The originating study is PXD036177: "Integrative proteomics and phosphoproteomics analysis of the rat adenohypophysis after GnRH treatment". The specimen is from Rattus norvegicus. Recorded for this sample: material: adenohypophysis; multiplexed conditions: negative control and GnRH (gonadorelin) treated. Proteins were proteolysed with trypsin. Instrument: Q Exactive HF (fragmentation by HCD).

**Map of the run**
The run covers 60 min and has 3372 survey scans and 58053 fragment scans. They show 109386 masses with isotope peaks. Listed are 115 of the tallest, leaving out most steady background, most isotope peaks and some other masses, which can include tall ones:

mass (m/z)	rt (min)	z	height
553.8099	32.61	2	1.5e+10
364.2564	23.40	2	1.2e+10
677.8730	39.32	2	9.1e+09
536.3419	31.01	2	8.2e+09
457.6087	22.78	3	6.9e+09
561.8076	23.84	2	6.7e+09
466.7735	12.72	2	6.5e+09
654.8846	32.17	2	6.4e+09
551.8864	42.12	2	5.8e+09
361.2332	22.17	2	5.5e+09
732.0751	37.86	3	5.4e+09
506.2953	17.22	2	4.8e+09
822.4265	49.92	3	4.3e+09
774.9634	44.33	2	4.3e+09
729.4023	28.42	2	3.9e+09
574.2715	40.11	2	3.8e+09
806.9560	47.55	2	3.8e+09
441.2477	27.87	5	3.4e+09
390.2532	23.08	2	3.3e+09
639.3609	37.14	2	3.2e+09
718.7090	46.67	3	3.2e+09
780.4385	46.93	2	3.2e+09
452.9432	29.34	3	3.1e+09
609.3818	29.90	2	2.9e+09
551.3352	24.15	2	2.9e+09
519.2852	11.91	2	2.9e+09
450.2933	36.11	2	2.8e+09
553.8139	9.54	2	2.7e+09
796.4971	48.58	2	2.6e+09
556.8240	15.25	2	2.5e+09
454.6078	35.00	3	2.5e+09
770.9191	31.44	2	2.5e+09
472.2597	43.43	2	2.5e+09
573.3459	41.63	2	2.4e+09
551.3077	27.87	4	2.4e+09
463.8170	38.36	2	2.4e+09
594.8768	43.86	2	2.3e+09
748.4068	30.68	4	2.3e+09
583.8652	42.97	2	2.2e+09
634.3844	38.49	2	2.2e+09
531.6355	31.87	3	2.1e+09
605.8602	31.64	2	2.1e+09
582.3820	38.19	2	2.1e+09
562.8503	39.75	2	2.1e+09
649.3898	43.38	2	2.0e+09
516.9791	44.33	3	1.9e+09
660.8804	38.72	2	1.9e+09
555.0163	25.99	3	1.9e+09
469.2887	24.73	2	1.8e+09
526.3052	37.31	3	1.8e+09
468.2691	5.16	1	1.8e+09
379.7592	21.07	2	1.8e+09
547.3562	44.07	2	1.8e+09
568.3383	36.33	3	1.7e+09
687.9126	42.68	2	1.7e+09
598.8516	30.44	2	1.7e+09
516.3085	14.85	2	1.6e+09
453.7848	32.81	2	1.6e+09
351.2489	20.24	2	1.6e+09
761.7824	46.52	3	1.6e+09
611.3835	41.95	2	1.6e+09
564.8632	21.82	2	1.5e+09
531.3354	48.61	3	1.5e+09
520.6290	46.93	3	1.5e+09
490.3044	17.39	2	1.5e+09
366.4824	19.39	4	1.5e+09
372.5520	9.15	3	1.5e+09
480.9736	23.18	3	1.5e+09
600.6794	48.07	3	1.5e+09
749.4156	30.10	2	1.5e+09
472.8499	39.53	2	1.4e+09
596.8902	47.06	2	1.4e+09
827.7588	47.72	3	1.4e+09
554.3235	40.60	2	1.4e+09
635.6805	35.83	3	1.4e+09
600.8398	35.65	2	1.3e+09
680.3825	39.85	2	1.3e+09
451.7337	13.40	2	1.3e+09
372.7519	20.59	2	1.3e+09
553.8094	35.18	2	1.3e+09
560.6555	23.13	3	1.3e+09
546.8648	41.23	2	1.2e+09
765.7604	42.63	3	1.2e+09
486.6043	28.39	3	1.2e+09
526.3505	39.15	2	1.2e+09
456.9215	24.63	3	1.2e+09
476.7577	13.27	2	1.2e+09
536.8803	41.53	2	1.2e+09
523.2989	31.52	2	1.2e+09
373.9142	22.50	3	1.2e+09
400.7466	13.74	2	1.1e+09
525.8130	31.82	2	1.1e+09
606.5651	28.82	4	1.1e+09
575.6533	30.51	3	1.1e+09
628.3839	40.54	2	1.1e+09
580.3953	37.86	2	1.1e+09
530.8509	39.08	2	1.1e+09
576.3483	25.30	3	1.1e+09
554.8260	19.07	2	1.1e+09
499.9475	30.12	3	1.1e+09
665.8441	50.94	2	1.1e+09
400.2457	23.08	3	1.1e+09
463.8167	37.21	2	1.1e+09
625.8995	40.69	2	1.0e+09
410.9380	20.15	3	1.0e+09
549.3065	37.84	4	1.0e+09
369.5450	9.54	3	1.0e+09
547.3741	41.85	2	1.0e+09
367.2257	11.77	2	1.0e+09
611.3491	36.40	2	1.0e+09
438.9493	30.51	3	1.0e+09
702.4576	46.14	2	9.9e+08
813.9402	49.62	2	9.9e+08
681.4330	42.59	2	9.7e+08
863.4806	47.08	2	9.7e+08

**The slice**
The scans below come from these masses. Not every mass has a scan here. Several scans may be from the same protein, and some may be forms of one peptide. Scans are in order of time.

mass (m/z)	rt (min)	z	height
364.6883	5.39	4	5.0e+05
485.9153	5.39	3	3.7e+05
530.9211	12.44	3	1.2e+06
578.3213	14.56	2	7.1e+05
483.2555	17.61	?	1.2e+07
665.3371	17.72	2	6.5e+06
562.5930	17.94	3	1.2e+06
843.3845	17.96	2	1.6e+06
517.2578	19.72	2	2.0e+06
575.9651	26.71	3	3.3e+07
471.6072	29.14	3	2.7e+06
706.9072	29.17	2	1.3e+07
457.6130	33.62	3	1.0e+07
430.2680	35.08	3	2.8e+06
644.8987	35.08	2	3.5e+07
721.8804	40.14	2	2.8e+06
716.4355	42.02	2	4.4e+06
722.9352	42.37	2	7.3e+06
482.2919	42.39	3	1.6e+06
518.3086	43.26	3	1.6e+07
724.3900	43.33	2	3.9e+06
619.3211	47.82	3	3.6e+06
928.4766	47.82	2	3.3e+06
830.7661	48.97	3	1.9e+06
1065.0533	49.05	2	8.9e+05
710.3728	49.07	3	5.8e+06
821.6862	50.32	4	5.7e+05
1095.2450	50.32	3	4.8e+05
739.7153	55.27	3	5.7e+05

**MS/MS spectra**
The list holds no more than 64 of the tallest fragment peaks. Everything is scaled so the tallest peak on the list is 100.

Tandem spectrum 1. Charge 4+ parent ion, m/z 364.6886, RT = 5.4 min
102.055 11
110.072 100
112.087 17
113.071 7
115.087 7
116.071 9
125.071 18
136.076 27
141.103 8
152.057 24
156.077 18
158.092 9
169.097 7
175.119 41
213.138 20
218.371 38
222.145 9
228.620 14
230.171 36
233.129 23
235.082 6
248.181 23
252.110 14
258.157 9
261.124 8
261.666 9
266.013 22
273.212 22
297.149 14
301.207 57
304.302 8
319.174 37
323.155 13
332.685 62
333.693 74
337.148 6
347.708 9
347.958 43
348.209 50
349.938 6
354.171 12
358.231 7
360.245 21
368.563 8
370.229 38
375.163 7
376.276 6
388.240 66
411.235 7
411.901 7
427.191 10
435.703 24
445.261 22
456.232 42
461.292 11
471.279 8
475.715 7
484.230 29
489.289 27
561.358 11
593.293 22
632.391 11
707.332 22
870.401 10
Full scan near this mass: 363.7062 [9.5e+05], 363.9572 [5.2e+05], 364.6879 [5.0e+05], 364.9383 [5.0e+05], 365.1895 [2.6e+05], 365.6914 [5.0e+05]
Best hit: (tmt)-ASTPYNHHGSR [confident, 99%]
Protein: Cleavage and polyadenylation specificity factor subunit 7 (Cpsf7, Q5XI29)
Labelled peaks: 110.072 immonium H, 112.087 immonium R-NH3, 136.076 immonium Y, 158.092 y1-NH3, 175.119 y1, 228.620 y4^2, 230.171 whole tag, 233.129 internal PY-CO, 252.110 internal NH, 261.124 internal PY, 273.212 a1, 297.149 y5^2, 301.207 b1, 319.174 y3, 323.155 y8^3, 354.171 y6^2, 360.245 a2, 370.229 b2-H2O, 388.240 b2, 427.191 y7-NH3^2, 435.703 y7^2, 456.232 y4, 461.292 a3, 471.279 b3-H2O, 475.715 y8-NH3^2, 484.230 y8^2, 489.289 b3, 593.293 y5, 707.332 y6, 870.401 y7

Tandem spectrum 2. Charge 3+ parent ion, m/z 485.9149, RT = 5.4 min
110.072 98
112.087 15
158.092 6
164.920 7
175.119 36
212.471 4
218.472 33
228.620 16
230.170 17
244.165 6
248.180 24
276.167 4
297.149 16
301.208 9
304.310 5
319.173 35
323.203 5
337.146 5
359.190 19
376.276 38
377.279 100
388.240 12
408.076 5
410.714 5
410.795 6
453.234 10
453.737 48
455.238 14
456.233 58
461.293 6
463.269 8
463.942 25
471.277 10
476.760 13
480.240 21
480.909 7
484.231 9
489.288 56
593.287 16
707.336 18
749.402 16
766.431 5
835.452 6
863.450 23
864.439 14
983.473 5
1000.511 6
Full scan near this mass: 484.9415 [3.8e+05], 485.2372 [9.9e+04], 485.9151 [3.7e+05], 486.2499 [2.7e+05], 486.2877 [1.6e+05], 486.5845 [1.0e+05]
Same neutral mass as scan 1, at another charge and at about the same time. Shared peaks include that scan's y1, y3, y4, y4^2, y5, y5^2, y6 and y8^2.
Best hit: (tmt)-ASTPYNHHGSR [confident, 99%]
Protein: Cleavage and polyadenylation specificity factor subunit 7 (Cpsf7, Q5XI29)
Labelled peaks: 110.072 immonium H, 112.087 immonium R-NH3, 158.092 y1-NH3, 175.119 y1, 228.620 y4^2, 230.170 whole tag, 297.149 y5^2, 301.208 b1, 319.173 y3, 388.240 b2, 456.233 y4, 461.293 a3, 471.277 b3-H2O, 480.240 precursor-NH3^3, 484.231 y8^2, 489.288 b3, 593.287 y5, 707.336 y6, 749.402 b5, 835.452 a6, 863.450 b6, 983.473 b7-NH3, 1000.511 b7

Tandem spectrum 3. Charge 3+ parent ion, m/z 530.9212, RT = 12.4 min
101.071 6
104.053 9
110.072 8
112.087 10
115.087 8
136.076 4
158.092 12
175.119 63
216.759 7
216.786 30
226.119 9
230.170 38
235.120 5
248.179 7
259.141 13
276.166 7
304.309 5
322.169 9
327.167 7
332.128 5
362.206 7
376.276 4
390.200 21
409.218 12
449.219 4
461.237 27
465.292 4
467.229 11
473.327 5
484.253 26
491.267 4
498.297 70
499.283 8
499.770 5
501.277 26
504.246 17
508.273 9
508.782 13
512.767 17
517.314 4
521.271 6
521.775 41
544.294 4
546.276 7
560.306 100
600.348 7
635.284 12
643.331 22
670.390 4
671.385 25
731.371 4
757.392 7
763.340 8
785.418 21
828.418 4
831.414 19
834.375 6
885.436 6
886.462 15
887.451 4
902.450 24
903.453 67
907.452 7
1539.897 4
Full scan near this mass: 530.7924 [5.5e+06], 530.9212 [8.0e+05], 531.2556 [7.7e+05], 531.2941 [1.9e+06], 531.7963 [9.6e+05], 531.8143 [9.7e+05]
Best hit: (tmt)-NC(cam)MQANPHYAR [confident, 98%]
Protein: Crispld1 protein (Crispld1, F7EU15)
Labelled peaks: 101.071 immonium Q, 104.053 immonium M, 110.072 immonium H, 112.087 immonium R-NH3, 136.076 immonium Y, 158.092 y1-NH3, 175.119 y1, 230.170 whole tag, 322.169 y5^2, 409.218 y3, 504.246 b2, 546.276 y4, 635.284 b3, 643.331 y5, 763.340 b4, 828.418 y7, 834.375 b5
Probable second peptide in the scan: (tmt)-C(cam)AVPQTR/2 at m/z 530.79, with 276.166 y2, 461.237 b2, 501.277 y4, 560.306 b3, 600.348 y5, 671.385 y6, 785.418 b5, 886.462 b6

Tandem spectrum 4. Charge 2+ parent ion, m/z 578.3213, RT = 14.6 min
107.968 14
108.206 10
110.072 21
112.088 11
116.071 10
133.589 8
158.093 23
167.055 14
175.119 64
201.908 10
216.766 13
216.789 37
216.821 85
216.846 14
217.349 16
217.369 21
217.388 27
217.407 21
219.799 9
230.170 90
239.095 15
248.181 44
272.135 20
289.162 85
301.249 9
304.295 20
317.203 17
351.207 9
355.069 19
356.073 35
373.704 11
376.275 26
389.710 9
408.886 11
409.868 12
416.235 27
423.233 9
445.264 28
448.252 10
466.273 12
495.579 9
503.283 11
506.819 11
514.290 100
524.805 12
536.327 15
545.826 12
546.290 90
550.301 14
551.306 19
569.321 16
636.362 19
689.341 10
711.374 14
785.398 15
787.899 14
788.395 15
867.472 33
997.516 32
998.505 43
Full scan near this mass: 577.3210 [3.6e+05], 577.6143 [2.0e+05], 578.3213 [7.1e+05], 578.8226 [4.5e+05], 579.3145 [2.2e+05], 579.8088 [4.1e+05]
Best hit: (tmt)-SQPPLDNR [fairly confident, 90%]
Protein: Myosin IG (Myo1g, A0A0G2K6E3)
Labelled peaks: 112.088 immonium R-NH3, 158.093 y1-NH3, 175.119 y1, 230.170 whole tag, 272.135 y2-NH3, 289.162 y2, 317.203 b1, 445.264 b2, 569.321 precursor-H2O^2, 711.374 y6, 867.472 b6

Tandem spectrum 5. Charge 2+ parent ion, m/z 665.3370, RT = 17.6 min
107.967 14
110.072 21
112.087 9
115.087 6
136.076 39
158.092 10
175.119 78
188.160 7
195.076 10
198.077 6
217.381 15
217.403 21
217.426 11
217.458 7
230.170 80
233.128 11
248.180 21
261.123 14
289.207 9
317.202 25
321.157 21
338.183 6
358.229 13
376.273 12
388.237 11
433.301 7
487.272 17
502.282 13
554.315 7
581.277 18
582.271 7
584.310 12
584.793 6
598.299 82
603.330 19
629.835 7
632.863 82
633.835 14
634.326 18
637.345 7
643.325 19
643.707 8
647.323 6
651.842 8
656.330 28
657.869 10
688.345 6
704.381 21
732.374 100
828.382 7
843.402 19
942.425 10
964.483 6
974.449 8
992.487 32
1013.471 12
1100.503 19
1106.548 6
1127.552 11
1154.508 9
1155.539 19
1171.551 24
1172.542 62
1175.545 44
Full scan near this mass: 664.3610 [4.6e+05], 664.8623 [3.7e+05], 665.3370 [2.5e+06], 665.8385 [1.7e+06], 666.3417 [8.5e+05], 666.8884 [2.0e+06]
Best hit: (tmt)-SANTEPYYR [confident, 99%]
Protein: Transformation/transcription domain-associated protein (Predicted), isoform CRA_b (Trrap_predicted, A6K1G7)
Labelled peaks: 112.087 immonium R-NH3, 136.076 immonium Y, 158.092 y1-NH3, 175.119 y1, 230.170 whole tag, 233.128 internal PY-CO, 261.123 internal PY, 289.207 a1, 317.202 b1, 321.157 y2-NH3, 338.183 y2, 388.237 b2, 502.282 b3, 581.277 y4-NH3, 598.299 y4, 603.330 b4, 656.330 precursor-H2O^2, 704.381 a5, 732.374 b5, 828.382 y6, 942.425 y7, 992.487 b7, 1013.471 y8

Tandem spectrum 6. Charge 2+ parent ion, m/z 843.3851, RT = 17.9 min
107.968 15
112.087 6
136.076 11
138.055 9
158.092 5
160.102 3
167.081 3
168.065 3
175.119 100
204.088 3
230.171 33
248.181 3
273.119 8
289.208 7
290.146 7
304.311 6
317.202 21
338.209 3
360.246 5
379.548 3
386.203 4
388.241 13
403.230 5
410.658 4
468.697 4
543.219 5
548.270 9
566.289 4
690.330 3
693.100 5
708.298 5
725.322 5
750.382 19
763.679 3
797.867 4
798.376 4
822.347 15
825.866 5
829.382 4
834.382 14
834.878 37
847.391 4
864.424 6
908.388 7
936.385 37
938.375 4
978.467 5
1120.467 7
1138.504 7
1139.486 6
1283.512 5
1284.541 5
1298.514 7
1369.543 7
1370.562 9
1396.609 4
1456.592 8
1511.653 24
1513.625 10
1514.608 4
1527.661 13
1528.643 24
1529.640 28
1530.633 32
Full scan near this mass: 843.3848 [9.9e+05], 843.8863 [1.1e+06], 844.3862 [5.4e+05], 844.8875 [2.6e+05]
Best hit: (tmt)-SAC(cam)C(cam)NNPSYIDR [confident, 99%]
Protein: Transformation/transcription domain-associated protein (Predicted), isoform CRA_b (Trrap_predicted, A6K1G7)
Labelled peaks: 112.087 immonium R-NH3, 136.076 immonium Y, 158.092 y1-NH3, 175.119 y1, 230.171 whole tag, 273.119 y2-NH3, 289.208 a1, 290.146 y2, 317.202 b1, 360.246 a2, 386.203 y3-NH3, 388.241 b2, 403.230 y3, 548.270 b3, 566.289 y4, 708.298 b4, 750.382 y6, 822.347 b5, 834.382 precursor-H2O^2, 834.878 precursor-NH3^2, 847.391 y7-NH3, 864.424 y7, 908.388 a6, 936.385 b6, 978.467 y8, 1120.467 b8, 1138.504 y9, 1283.512 b9, 1298.514 y10, 1369.543 y11, 1396.609 b10, 1511.653 b11

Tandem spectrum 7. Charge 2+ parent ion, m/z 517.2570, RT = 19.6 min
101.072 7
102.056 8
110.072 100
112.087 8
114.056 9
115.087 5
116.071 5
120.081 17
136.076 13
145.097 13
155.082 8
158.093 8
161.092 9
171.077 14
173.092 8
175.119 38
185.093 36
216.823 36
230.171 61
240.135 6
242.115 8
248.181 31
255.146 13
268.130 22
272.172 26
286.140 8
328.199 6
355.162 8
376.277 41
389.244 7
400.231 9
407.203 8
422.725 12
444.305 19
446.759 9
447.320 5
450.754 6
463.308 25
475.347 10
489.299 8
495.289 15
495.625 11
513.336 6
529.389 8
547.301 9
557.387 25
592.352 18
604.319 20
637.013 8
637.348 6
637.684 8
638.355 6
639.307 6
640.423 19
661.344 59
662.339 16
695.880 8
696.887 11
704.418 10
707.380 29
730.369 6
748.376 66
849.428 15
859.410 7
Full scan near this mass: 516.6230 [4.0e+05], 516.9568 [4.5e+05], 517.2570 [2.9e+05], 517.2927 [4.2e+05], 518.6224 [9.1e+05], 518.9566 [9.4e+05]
Best hit: (ac)-AATSGGFQPR [confident, 99%]
Protein: 18S rRNA (pseudouridine(1248)-N1)-methyltransferase (Emg1, A6ILJ1)
Labelled peaks: 101.072 immonium Q, 112.087 immonium R-NH3, 114.056 b1, 120.081 immonium F, 158.093 y1-NH3, 175.119 y1, 185.093 b2, 255.146 y2-NH3, 268.130 b3-H2O, 272.172 y2, 286.140 b3, 355.162 b4-H2O, 400.231 y3, 547.301 y4, 604.319 y5, 661.344 y6, 730.369 y7-H2O, 748.376 y7, 849.428 y8, 859.410 b9

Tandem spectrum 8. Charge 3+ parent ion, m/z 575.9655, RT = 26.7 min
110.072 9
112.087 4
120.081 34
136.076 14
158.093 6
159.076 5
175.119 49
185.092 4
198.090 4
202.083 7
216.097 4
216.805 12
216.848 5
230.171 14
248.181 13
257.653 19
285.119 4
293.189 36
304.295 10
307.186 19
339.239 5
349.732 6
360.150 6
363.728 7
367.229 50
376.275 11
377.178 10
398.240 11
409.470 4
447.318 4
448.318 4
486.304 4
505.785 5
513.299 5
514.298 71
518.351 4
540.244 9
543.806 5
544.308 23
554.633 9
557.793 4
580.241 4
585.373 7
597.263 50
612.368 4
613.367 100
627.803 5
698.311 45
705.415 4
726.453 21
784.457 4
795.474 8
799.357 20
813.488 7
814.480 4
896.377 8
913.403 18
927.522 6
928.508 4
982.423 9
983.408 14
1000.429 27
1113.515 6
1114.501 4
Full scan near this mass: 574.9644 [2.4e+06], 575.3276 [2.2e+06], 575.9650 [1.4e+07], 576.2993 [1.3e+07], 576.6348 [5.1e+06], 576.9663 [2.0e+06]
Best hit: (tmt)-HFVISNTTGYSDR [confident, 99%]
Protein: Protein farnesyltransferase/geranylgeranyltransferase type-1 subunit alpha (Fnta, Q04631)
Labelled peaks: 110.072 immonium H, 112.087 immonium R-NH3, 120.081 immonium F, 136.076 immonium Y, 158.093 y1-NH3, 159.076 internal TG, 175.119 y1, 202.083 internal SN, 216.097 internal NT, 230.171 whole tag, 257.653 b2^2, 307.186 b3^2, 339.239 a1, 360.150 y3-NH3, 363.728 b4^2, 367.229 b1, 377.178 y3, 398.240 b5-H2O^2, 486.304 a2, 505.785 b7-H2O^2, 514.298 b2, 540.244 y4, 580.241 y5-NH3, 585.373 a3, 597.263 y5, 613.367 b3, 698.311 y6, 726.453 b4, 795.474 b5-H2O, 799.357 y7, 813.488 b5, 896.377 y8-NH3, 913.403 y8, 927.522 b6, 982.423 y9-H2O, 983.408 y9-NH3, 1000.429 y9, 1113.515 y10

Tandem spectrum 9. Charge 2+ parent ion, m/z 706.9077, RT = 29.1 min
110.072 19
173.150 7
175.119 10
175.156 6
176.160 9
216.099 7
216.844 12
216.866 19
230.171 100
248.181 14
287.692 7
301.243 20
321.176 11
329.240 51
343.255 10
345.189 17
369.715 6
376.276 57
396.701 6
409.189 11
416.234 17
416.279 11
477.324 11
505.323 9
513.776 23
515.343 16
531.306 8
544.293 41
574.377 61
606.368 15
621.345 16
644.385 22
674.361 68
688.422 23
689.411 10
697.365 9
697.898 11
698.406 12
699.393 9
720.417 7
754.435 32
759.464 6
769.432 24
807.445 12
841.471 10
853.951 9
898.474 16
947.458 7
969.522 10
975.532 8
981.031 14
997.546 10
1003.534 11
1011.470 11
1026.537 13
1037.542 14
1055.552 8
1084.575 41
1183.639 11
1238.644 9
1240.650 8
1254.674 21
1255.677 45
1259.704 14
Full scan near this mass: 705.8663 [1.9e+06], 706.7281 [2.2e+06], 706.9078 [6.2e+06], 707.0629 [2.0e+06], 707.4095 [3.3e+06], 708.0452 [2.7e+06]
Best hit: (tmt)-VSVEYTEK(tmt) [confident, 99%]
Protein: 18S rRNA (pseudouridine(1248)-N1)-methyltransferase (Emg1, A6ILJ1)
Labelled peaks: 230.171 whole tag, 301.243 a1, 329.240 b1, 376.276 y1, 416.279 b2, 505.323 y2, 515.343 b3, 606.368 y3, 644.385 b4, 697.898 precursor-H2O^2, 769.432 y4, 807.445 b5, 898.474 y5, 997.546 y6, 1037.542 b7, 1084.575 y7

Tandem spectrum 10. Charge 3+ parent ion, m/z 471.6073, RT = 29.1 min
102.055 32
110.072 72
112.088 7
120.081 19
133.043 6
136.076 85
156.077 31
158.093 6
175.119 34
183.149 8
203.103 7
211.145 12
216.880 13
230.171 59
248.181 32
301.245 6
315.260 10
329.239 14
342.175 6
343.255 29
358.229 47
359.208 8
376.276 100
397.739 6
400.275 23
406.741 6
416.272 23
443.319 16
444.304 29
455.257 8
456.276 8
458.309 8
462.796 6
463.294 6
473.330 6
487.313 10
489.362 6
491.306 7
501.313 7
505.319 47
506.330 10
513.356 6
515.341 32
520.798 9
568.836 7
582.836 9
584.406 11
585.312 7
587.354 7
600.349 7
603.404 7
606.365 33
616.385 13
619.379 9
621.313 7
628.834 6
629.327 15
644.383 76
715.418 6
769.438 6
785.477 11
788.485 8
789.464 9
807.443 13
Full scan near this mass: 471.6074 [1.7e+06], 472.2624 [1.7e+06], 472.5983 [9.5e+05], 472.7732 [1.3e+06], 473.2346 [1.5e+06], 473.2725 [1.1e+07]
The same neutral mass as scan 9, in a different charge state and at about the same time. The peaks in common include scan 9's b2, b3, b4, b5, y1, y2, y3 and y4.
Best hit: (tmt)-VSVEYTEK(tmt) [confident, 99%]
Protein: 18S rRNA (pseudouridine(1248)-N1)-methyltransferase (Emg1, A6ILJ1)
Labelled peaks: 102.055 immonium E, 136.076 immonium Y, 230.171 whole tag, 301.245 a1, 329.239 b1, 376.276 y1, 416.272 b2, 487.313 y2-H2O, 505.319 y2, 515.341 b3, 606.365 y3, 616.385 a4, 644.383 b4, 769.438 y4, 807.443 b5

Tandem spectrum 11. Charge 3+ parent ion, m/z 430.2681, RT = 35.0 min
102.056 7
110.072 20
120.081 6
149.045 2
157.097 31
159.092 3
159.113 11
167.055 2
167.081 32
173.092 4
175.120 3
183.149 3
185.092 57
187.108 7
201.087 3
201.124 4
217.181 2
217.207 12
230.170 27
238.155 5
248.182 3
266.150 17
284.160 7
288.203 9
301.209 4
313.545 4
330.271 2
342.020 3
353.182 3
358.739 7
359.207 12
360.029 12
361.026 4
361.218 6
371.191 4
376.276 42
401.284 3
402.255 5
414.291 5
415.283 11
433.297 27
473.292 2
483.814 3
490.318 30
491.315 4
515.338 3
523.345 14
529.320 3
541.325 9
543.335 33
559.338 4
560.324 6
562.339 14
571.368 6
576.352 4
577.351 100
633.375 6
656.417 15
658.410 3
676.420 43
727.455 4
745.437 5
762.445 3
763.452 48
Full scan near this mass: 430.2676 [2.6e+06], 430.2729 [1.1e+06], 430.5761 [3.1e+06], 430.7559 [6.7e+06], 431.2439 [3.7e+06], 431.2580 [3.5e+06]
Best hit: (tmt)-ALEIAEGK(tmt) [confident, 99%]
Protein: Glycogen debranching enzyme (Agl, A6HVA9)
Labelled peaks: 102.056 immonium E, 230.170 whole tag, 301.209 b1, 376.276 y1, 414.291 b2, 433.297 y2, 515.338 a3, 543.335 b3, 562.339 y3, 633.375 y4, 656.417 b4, 727.455 b5

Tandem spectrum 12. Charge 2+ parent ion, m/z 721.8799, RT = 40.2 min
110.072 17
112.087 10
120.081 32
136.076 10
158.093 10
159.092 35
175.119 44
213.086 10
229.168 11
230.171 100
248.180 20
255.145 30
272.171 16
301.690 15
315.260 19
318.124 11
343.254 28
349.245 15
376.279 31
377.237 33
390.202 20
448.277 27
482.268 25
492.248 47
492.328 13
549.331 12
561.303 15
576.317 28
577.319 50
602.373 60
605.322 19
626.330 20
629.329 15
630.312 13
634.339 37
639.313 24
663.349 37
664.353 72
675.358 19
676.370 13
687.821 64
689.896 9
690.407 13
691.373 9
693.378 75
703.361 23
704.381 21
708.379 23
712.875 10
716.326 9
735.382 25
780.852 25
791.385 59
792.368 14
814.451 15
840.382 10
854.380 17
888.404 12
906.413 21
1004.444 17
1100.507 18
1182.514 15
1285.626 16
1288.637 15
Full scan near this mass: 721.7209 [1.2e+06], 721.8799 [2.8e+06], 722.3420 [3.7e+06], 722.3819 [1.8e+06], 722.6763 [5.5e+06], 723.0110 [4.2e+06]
Best hit: (tmt)-IYSDLSSIC(cam)R [fairly confident, 90%]
Protein: Crispld1 protein (Crispld1, F7EU15)
Labelled peaks: 112.087 immonium R-NH3, 136.076 immonium Y, 158.093 y1-NH3, 175.119 y1, 230.171 whole tag, 315.260 a1, 318.124 y2-NH3, 343.254 b1, 708.379 b4, 712.875 precursor-H2O^2, 735.382 y6, 1100.507 y9

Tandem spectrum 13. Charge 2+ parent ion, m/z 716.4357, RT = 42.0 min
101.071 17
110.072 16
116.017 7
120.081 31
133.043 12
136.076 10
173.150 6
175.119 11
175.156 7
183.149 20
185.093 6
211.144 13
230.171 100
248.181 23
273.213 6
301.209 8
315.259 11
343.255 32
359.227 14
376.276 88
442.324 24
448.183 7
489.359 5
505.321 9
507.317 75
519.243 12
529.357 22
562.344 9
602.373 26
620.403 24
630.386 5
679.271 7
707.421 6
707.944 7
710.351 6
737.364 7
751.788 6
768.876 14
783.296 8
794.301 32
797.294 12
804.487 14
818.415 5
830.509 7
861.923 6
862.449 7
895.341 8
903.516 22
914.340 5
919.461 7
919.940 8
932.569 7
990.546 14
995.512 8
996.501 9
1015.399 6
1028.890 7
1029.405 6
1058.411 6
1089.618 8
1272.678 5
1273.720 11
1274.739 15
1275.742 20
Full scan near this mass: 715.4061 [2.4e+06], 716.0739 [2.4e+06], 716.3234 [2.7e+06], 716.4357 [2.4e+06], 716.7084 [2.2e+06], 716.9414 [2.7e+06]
Best hit: (tmt)-LVSPGFPEK(tmt) [confident, 99%]
Protein: Mannan-binding lectin serine protease 2 (Masp2, F7FHD3)
Labelled peaks: 120.081 immonium F, 230.171 whole tag, 315.259 a1, 343.255 b1, 376.276 y1, 442.324 b2, 505.321 y2, 529.357 b3, 602.373 y3, 903.516 y6, 990.546 y7, 1089.618 y8

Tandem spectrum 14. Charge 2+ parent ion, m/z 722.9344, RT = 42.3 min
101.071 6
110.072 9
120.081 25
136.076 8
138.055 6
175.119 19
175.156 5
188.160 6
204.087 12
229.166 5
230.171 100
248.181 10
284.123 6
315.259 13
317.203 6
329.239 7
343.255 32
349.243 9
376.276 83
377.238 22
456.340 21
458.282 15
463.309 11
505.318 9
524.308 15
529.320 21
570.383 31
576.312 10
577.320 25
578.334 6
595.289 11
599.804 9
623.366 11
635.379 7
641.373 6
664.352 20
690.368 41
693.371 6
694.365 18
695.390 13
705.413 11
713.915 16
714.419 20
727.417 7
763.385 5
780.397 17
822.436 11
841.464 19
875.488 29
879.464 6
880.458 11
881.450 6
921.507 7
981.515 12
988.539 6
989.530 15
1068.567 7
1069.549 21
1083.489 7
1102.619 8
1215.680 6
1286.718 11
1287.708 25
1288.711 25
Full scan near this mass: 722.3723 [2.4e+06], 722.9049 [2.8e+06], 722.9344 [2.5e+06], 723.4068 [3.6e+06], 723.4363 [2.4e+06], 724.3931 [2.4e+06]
Best hit: (tmt)-LLNPC(cam)LEK(tmt) [confident, 99%]
Protein: Transformation/transcription domain-associated protein (Predicted), isoform CRA_b (Trrap_predicted, A6K1G7)
Labelled peaks: 230.171 whole tag, 315.259 a1, 343.255 b1, 376.276 y1, 456.340 b2, 505.318 y2, 570.383 b3, 714.419 precursor-NH3^2, 875.488 y5, 989.530 y6, 1102.619 y7

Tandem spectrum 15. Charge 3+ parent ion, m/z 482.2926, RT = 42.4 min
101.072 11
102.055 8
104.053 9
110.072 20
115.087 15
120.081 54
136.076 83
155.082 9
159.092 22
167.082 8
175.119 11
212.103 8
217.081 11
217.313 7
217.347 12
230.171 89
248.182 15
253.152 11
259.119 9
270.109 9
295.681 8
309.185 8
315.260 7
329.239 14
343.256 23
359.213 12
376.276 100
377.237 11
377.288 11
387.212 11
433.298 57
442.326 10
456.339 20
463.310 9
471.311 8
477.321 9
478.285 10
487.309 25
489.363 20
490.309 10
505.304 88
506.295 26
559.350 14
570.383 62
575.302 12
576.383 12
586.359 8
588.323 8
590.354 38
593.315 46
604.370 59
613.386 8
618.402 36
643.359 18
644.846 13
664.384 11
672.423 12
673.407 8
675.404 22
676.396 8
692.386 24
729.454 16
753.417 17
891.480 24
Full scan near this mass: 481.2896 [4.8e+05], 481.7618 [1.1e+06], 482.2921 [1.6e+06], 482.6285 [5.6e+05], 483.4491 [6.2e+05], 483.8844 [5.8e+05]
Same neutral mass as scan 14, at another charge and at about the same time. The peaks in common include scan 14's b1, b2, b3 and y1.
Best hit: (tmt)-LLNPC(cam)LEK(tmt) [fairly confident, 85%]
Protein: Transformation/transcription domain-associated protein (Predicted), isoform CRA_b (Trrap_predicted, A6K1G7)
Labelled peaks: 102.055 immonium E, 230.171 whole tag, 315.260 a1, 343.256 b1, 376.276 y1, 456.339 b2, 487.309 y2-H2O, 570.383 b3, 618.402 y3

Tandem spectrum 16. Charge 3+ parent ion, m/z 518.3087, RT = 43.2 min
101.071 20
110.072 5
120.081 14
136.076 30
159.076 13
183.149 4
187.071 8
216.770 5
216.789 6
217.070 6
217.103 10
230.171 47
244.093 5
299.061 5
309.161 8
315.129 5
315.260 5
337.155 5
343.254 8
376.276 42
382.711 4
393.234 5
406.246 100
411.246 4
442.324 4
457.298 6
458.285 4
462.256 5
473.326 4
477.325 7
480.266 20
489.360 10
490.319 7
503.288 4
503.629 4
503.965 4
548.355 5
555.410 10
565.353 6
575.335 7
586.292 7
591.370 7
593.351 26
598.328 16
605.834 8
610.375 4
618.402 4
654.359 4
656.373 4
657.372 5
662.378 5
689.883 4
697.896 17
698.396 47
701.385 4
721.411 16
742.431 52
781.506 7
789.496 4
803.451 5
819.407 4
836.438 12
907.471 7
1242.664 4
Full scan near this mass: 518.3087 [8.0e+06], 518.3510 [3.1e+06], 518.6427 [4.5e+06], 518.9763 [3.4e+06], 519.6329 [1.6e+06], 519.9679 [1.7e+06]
Best hit: unidentified

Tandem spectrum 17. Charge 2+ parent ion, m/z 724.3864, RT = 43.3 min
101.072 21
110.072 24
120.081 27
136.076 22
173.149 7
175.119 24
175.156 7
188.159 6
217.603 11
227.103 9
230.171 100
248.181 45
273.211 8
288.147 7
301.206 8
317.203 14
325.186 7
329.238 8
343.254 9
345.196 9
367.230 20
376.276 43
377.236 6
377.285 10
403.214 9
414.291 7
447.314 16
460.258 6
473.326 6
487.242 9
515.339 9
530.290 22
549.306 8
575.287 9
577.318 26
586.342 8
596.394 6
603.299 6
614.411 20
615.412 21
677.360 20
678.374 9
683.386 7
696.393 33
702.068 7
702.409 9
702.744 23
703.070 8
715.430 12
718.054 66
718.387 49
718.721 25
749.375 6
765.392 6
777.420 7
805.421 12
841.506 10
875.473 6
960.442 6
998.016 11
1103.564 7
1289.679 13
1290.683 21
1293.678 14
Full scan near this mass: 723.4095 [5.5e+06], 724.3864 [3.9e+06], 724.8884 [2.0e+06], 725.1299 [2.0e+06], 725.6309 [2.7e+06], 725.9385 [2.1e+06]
Best hit: (tmt)-DSFSVFC(cam)K(tmt) [fairly confident, 85%]
Protein: Mannan-binding lectin serine protease 2 (Masp2, F7FHD3)
Labelled peaks: 120.081 immonium F, 230.171 whole tag, 317.203 a1, 345.196 b1, 376.276 y1, 683.386 y3, 765.392 b5, 1103.564 y7

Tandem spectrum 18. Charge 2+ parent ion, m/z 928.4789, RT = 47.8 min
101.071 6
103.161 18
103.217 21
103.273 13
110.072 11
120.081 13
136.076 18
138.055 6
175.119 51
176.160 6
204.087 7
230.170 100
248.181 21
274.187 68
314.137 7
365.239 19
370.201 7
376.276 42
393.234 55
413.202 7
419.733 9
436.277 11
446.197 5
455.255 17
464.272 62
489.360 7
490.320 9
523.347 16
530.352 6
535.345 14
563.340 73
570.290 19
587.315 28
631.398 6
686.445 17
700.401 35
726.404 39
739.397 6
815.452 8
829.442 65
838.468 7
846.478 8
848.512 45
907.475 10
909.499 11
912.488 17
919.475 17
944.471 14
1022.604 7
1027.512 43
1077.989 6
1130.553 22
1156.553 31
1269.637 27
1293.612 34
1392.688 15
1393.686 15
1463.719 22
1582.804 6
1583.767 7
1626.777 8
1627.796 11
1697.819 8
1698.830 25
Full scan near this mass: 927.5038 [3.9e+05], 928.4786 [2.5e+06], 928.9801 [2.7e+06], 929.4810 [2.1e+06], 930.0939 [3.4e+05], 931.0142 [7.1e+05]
Best hit: (tmt)-YAVYWDELPSEVR [confident, 99%]
Protein: DDHD domain containing 2 (Ddhd2, D3ZJ91)
Labelled peaks: 136.076 immonium Y, 175.119 y1, 230.170 whole tag, 274.187 y2, 314.137 internal PSE, 365.239 a1, 393.234 b1, 413.202 internal PSEV, 436.277 a2, 464.272 b2, 535.345 a3, 563.340 b3, 570.290 y5-NH3, 587.315 y5, 700.401 y6, 726.404 b4, 829.442 y7, 912.488 b5, 919.475 precursor-H2O^2, 944.471 y8, 1027.512 b6, 1130.553 y9, 1156.553 b7, 1269.637 b8, 1293.612 y10, 1392.688 y11, 1393.686 y11+i, 1463.719 y12

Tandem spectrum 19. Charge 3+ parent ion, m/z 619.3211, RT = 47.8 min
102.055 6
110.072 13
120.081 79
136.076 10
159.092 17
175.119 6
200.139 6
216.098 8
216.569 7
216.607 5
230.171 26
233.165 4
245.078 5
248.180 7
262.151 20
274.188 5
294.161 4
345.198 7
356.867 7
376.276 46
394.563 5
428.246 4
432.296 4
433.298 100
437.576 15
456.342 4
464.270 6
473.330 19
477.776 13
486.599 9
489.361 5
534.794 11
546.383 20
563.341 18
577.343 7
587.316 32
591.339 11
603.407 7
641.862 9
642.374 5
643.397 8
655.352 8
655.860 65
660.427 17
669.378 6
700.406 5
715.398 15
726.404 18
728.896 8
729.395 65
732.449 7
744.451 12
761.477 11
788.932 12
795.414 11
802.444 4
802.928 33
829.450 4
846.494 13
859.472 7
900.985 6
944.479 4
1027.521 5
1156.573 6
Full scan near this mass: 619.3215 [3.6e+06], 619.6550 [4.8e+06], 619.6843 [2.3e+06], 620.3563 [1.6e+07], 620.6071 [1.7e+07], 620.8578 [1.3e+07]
Same neutral mass as scan 18, at another charge and at about the same time. Recurring here: that scan's b6, b7, y1, y2, y5, y6, y7 and y8.
Best hit: (tmt)-YAVYWDELPSEVR [fairly confident, 90%]
Protein: DDHD domain containing 2 (Ddhd2, D3ZJ91)
Labelled peaks: 102.055 immonium E, 136.076 immonium Y, 159.092 immonium W, 175.119 y1, 230.171 whole tag, 274.188 y2, 294.161 y5^2, 464.270 b2, 563.341 b3, 587.316 y5, 700.406 y6, 726.404 b4, 829.450 y7, 944.479 y8, 1027.521 b6, 1156.573 b7

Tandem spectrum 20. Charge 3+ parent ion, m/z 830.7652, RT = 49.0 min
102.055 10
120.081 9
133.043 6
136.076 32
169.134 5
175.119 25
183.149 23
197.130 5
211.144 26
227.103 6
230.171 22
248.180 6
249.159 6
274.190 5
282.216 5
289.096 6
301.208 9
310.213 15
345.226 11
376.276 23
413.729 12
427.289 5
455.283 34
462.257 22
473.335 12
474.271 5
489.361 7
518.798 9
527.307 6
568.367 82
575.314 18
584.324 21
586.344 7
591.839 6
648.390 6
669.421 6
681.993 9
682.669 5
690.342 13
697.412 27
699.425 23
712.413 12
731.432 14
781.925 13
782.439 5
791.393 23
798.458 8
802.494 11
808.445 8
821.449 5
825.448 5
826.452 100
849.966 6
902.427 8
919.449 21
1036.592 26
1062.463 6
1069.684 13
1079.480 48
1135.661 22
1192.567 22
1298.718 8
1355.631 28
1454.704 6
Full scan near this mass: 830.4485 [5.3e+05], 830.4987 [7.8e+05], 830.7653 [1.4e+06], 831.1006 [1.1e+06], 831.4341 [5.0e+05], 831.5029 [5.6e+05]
Best hit: (tmt)-APEGIEPLVYLC(cam)QTDTEAVR [confident, 99%]
Protein: Rho family-interacting cell polarization regulator 1 (Ripor1, Q4FZU8)
Labelled peaks: 102.055 immonium E, 133.043 immonium C(cam), 136.076 immonium Y, 175.119 y1, 183.149 internal PL-CO, 211.144 internal PL, 227.103 internal PE, 230.171 whole tag, 274.190 y2, 289.096 internal C(cam)Q, 301.208 b1, 310.213 internal PLV, 345.226 y3, 474.271 y4, 527.307 b3, 575.314 y5, 584.324 b4, 690.342 y6, 697.412 b5, 791.393 y7, 798.458 a6, 808.445 b6-H2O, 826.452 b6, 902.427 y8-NH3, 919.449 y8, 1036.592 b8, 1062.463 y9-NH3, 1079.480 y9, 1135.661 b9, 1192.567 y10, 1298.718 b10, 1355.631 y11, 1454.704 y12

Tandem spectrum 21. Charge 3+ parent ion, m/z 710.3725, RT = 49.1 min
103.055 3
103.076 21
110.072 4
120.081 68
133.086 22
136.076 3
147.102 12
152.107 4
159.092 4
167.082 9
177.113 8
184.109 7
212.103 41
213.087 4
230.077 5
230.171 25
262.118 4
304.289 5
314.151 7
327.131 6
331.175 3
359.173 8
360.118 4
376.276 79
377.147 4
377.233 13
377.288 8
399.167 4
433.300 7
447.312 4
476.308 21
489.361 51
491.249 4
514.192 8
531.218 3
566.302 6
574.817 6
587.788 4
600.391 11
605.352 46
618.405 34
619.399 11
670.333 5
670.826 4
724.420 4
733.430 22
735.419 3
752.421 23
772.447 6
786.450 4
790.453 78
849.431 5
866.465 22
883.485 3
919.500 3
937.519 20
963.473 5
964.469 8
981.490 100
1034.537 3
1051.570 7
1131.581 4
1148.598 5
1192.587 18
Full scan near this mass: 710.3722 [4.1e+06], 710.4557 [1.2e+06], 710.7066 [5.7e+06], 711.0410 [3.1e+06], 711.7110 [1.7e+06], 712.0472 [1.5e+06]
Best hit: (tmt)-FVEFNDPNFGDELK(tmt) [confident, 99%]
Protein: Transformation/transcription domain-associated protein (Predicted), isoform CRA_b (Trrap_predicted, A6K1G7)
Labelled peaks: 120.081 immonium F, 184.109 internal PN-CO, 212.103 internal PN, 213.087 internal DP, 230.077 internal ND, 230.171 whole tag, 262.118 internal FN, 327.131 internal NDP, 359.173 internal PNF, 376.276 y1, 377.147 internal FND, 476.308 b2, 489.361 y2, 531.218 internal PNFGD, 566.302 y8-NH3^2, 574.817 y8^2, 600.391 y3-H2O, 605.352 b3, 618.405 y3, 724.420 a4, 733.430 y4, 752.421 b4, 772.447 y5-H2O, 790.453 y5, 849.431 b5-NH3, 866.465 b5, 937.519 y6, 963.473 b6-H2O, 964.469 b6-NH3, 981.490 b6, 1034.537 y7-NH3, 1051.570 y7, 1131.581 y8-NH3, 1192.587 b8

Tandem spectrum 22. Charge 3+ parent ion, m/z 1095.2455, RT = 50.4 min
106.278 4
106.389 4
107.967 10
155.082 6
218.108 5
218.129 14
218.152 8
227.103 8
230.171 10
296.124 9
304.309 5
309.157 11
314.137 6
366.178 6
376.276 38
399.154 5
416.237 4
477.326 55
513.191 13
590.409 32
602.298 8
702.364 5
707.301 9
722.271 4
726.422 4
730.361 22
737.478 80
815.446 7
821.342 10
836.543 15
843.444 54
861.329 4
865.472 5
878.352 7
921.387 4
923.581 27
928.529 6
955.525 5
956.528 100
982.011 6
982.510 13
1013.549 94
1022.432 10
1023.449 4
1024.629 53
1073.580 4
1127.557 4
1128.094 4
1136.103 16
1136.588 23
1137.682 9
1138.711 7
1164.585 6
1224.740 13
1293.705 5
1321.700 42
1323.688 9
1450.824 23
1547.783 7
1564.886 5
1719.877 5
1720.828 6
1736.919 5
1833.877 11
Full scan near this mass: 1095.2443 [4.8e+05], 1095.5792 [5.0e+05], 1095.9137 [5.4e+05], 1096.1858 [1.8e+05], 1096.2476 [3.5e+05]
Best hit: (tmt)-GEGEQLLGPPNPEGDNPESITSVFITK(tmt) [confident, 99%]
Protein: Transformation/transcription domain-associated protein (Predicted), isoform CRA_b (Trrap_predicted, A6K1G7)
Labelled peaks: 155.082 internal GP, 227.103 internal PE, 230.171 whole tag, 296.124 internal PES-H2O, 309.157 internal PPN, 314.137 internal PES, 366.178 internal GPPN, 376.276 y1, 399.154 internal PEGD, 416.237 b2, 477.326 y2, 590.409 y3, 602.298 b4, 702.364 a5, 730.361 b5, 737.478 y4, 815.446 a6, 836.543 y5, 843.444 b6, 923.581 y6, 928.529 a7, 956.528 b7, 982.011 y16^2, 982.510 y16^2+i, 1013.549 b8, 1024.629 y7, 1136.103 y19^2, 1164.585 y20^2, 1224.740 y9, 1293.705 a11, 1321.700 b11, 1450.824 y11, 1547.783 b13, 1564.886 y12, 1719.877 y14-NH3, 1736.919 y14, 1833.877 b16

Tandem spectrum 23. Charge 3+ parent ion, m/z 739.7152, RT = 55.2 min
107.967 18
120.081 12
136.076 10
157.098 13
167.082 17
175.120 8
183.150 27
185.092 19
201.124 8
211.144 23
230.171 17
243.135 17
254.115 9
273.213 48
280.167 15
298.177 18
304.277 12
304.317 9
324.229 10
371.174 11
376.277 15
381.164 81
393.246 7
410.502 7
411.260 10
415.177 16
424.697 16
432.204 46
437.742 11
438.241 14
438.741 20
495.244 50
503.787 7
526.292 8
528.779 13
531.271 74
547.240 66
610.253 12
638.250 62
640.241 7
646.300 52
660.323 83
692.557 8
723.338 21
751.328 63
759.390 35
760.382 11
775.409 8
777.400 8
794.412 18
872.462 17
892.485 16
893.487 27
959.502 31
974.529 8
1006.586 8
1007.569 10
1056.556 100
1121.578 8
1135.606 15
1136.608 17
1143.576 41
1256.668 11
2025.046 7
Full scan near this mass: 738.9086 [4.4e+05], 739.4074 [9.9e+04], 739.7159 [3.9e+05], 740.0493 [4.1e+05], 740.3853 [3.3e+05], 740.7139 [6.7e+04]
Best hit: (tmt)-C(triox)PC(cam)LPLLSPSLLDVPC(cam)R [fairly confident, 90%]
Protein: Glycogen debranching enzyme (Agl, A6HVA9)
Labelled peaks: 157.098 internal SP-CO, 167.082 internal SP-H2O, 175.120 y1, 183.150 internal LP-CO, 185.092 internal SP, 201.124 internal LS, 211.144 internal LP, 230.171 whole tag, 280.167 internal LSP-H2O, 298.177 internal LSP, 324.229 internal LPL, 371.174 internal PC(cam)L, 381.164 b1, 411.260 internal PLLS, 415.177 y3-NH3, 432.204 y3, 526.292 internal PSLLD, 528.779 y9^2, 531.271 y4, 610.253 a3, 638.250 b3, 646.300 y5, 723.338 a4, 751.328 b4, 759.390 y6, 872.462 y7, 959.502 y8, 1056.556 y9, 1143.576 y10, 1256.668 y11

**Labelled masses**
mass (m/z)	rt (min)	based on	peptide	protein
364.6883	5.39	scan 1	(tmt)-ASTPYNHHGSR	Cpsf7
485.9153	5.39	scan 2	(tmt)-ASTPYNHHGSR	Cpsf7
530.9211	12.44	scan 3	(tmt)-NC(cam)MQANPHYAR	Crispld1
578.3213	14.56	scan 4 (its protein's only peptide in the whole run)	(tmt)-SQPPLDNR	Myo1g (rests on one peptide)
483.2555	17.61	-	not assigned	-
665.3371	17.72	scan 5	(tmt)-SANTEPYYR	Transformation/transcription domain-associated protein (Predicted), isoform CRA_b (A6K1G7)
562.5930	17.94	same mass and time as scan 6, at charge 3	(tmt)-SAC(cam)C(cam)NNPSYIDR	Transformation/transcription domain-associated protein (Predicted), isoform CRA_b (A6K1G7)
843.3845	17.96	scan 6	(tmt)-SAC(cam)C(cam)NNPSYIDR	Transformation/transcription domain-associated protein (Predicted), isoform CRA_b (A6K1G7)
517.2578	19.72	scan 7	(ac)-AATSGGFQPR	Emg1
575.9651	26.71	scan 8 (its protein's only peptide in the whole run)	(tmt)-HFVISNTTGYSDR	Fnta (rests on one peptide)
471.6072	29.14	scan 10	(tmt)-VSVEYTEK(tmt)	Emg1
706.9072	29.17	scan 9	(tmt)-VSVEYTEK(tmt)	Emg1
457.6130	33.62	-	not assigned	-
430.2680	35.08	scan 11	(tmt)-ALEIAEGK(tmt)	Agl
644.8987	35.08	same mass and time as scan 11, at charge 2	(tmt)-ALEIAEGK(tmt)	Agl
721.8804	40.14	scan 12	(tmt)-IYSDLSSIC(cam)R	Crispld1
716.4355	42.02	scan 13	(tmt)-LVSPGFPEK(tmt)	Masp2
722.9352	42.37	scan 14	(tmt)-LLNPC(cam)LEK(tmt)	Transformation/transcription domain-associated protein (Predicted), isoform CRA_b (A6K1G7)
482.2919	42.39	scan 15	(tmt)-LLNPC(cam)LEK(tmt)	Transformation/transcription domain-associated protein (Predicted), isoform CRA_b (A6K1G7)
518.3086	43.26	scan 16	not assigned	-
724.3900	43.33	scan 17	(tmt)-DSFSVFC(cam)K(tmt)	Masp2
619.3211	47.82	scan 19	(tmt)-YAVYWDELPSEVR	Ddhd2
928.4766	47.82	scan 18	(tmt)-YAVYWDELPSEVR	Ddhd2
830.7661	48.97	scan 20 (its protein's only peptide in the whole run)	(tmt)-APEGIEPLVYLC(cam)QTDTEAVR	Ripor1 (rests on one peptide)
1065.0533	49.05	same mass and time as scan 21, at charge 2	(tmt)-FVEFNDPNFGDELK(tmt)	Transformation/transcription domain-associated protein (Predicted), isoform CRA_b (A6K1G7)
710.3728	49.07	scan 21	(tmt)-FVEFNDPNFGDELK(tmt)	Transformation/transcription domain-associated protein (Predicted), isoform CRA_b (A6K1G7)
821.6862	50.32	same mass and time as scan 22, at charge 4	(tmt)-GEGEQLLGPPNPEGDNPESITSVFITK(tmt)	Transformation/transcription domain-associated protein (Predicted), isoform CRA_b (A6K1G7)
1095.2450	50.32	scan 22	(tmt)-GEGEQLLGPPNPEGDNPESITSVFITK(tmt)	Transformation/transcription domain-associated protein (Predicted), isoform CRA_b (A6K1G7)
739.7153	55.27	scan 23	(tmt)-C(triox)PC(cam)LPLLSPSLLDVPC(cam)R	Agl

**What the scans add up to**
- Scans 3 and 12: 2 peptides of Crispld1 protein (Crispld1, F7EU15). These scans cover residues 421-431 and 437-446 of its 500 residues.
- Scans 5, 6, 14, 15, 21 and 22: 5 peptides of Transformation/transcription domain-associated protein (Predicted), isoform CRA_b (Trrap_predicted, A6K1G7). These scans cover residues 356-364, 1142-1155, 1174-1200, 1661-1672 and 2941-2948 of its 3249 residues.
- Scans 7, 9 and 10: 2 peptides of 18S rRNA (pseudouridine(1248)-N1)-methyltransferase (Emg1, A6ILJ1). These scans cover residues 2-11 and 208-215 of its 244 residues.
- Scans 11 and 23: 2 peptides of Glycogen debranching enzyme (Agl, A6HVA9). These scans cover residues 1053-1069 and 1400-1407 of its 1532 residues.
- Scans 13 and 17: 2 peptides of Mannan-binding lectin serine protease 2 (Masp2, F7FHD3). These scans cover residues 30-38 and 322-329 of its 685 residues.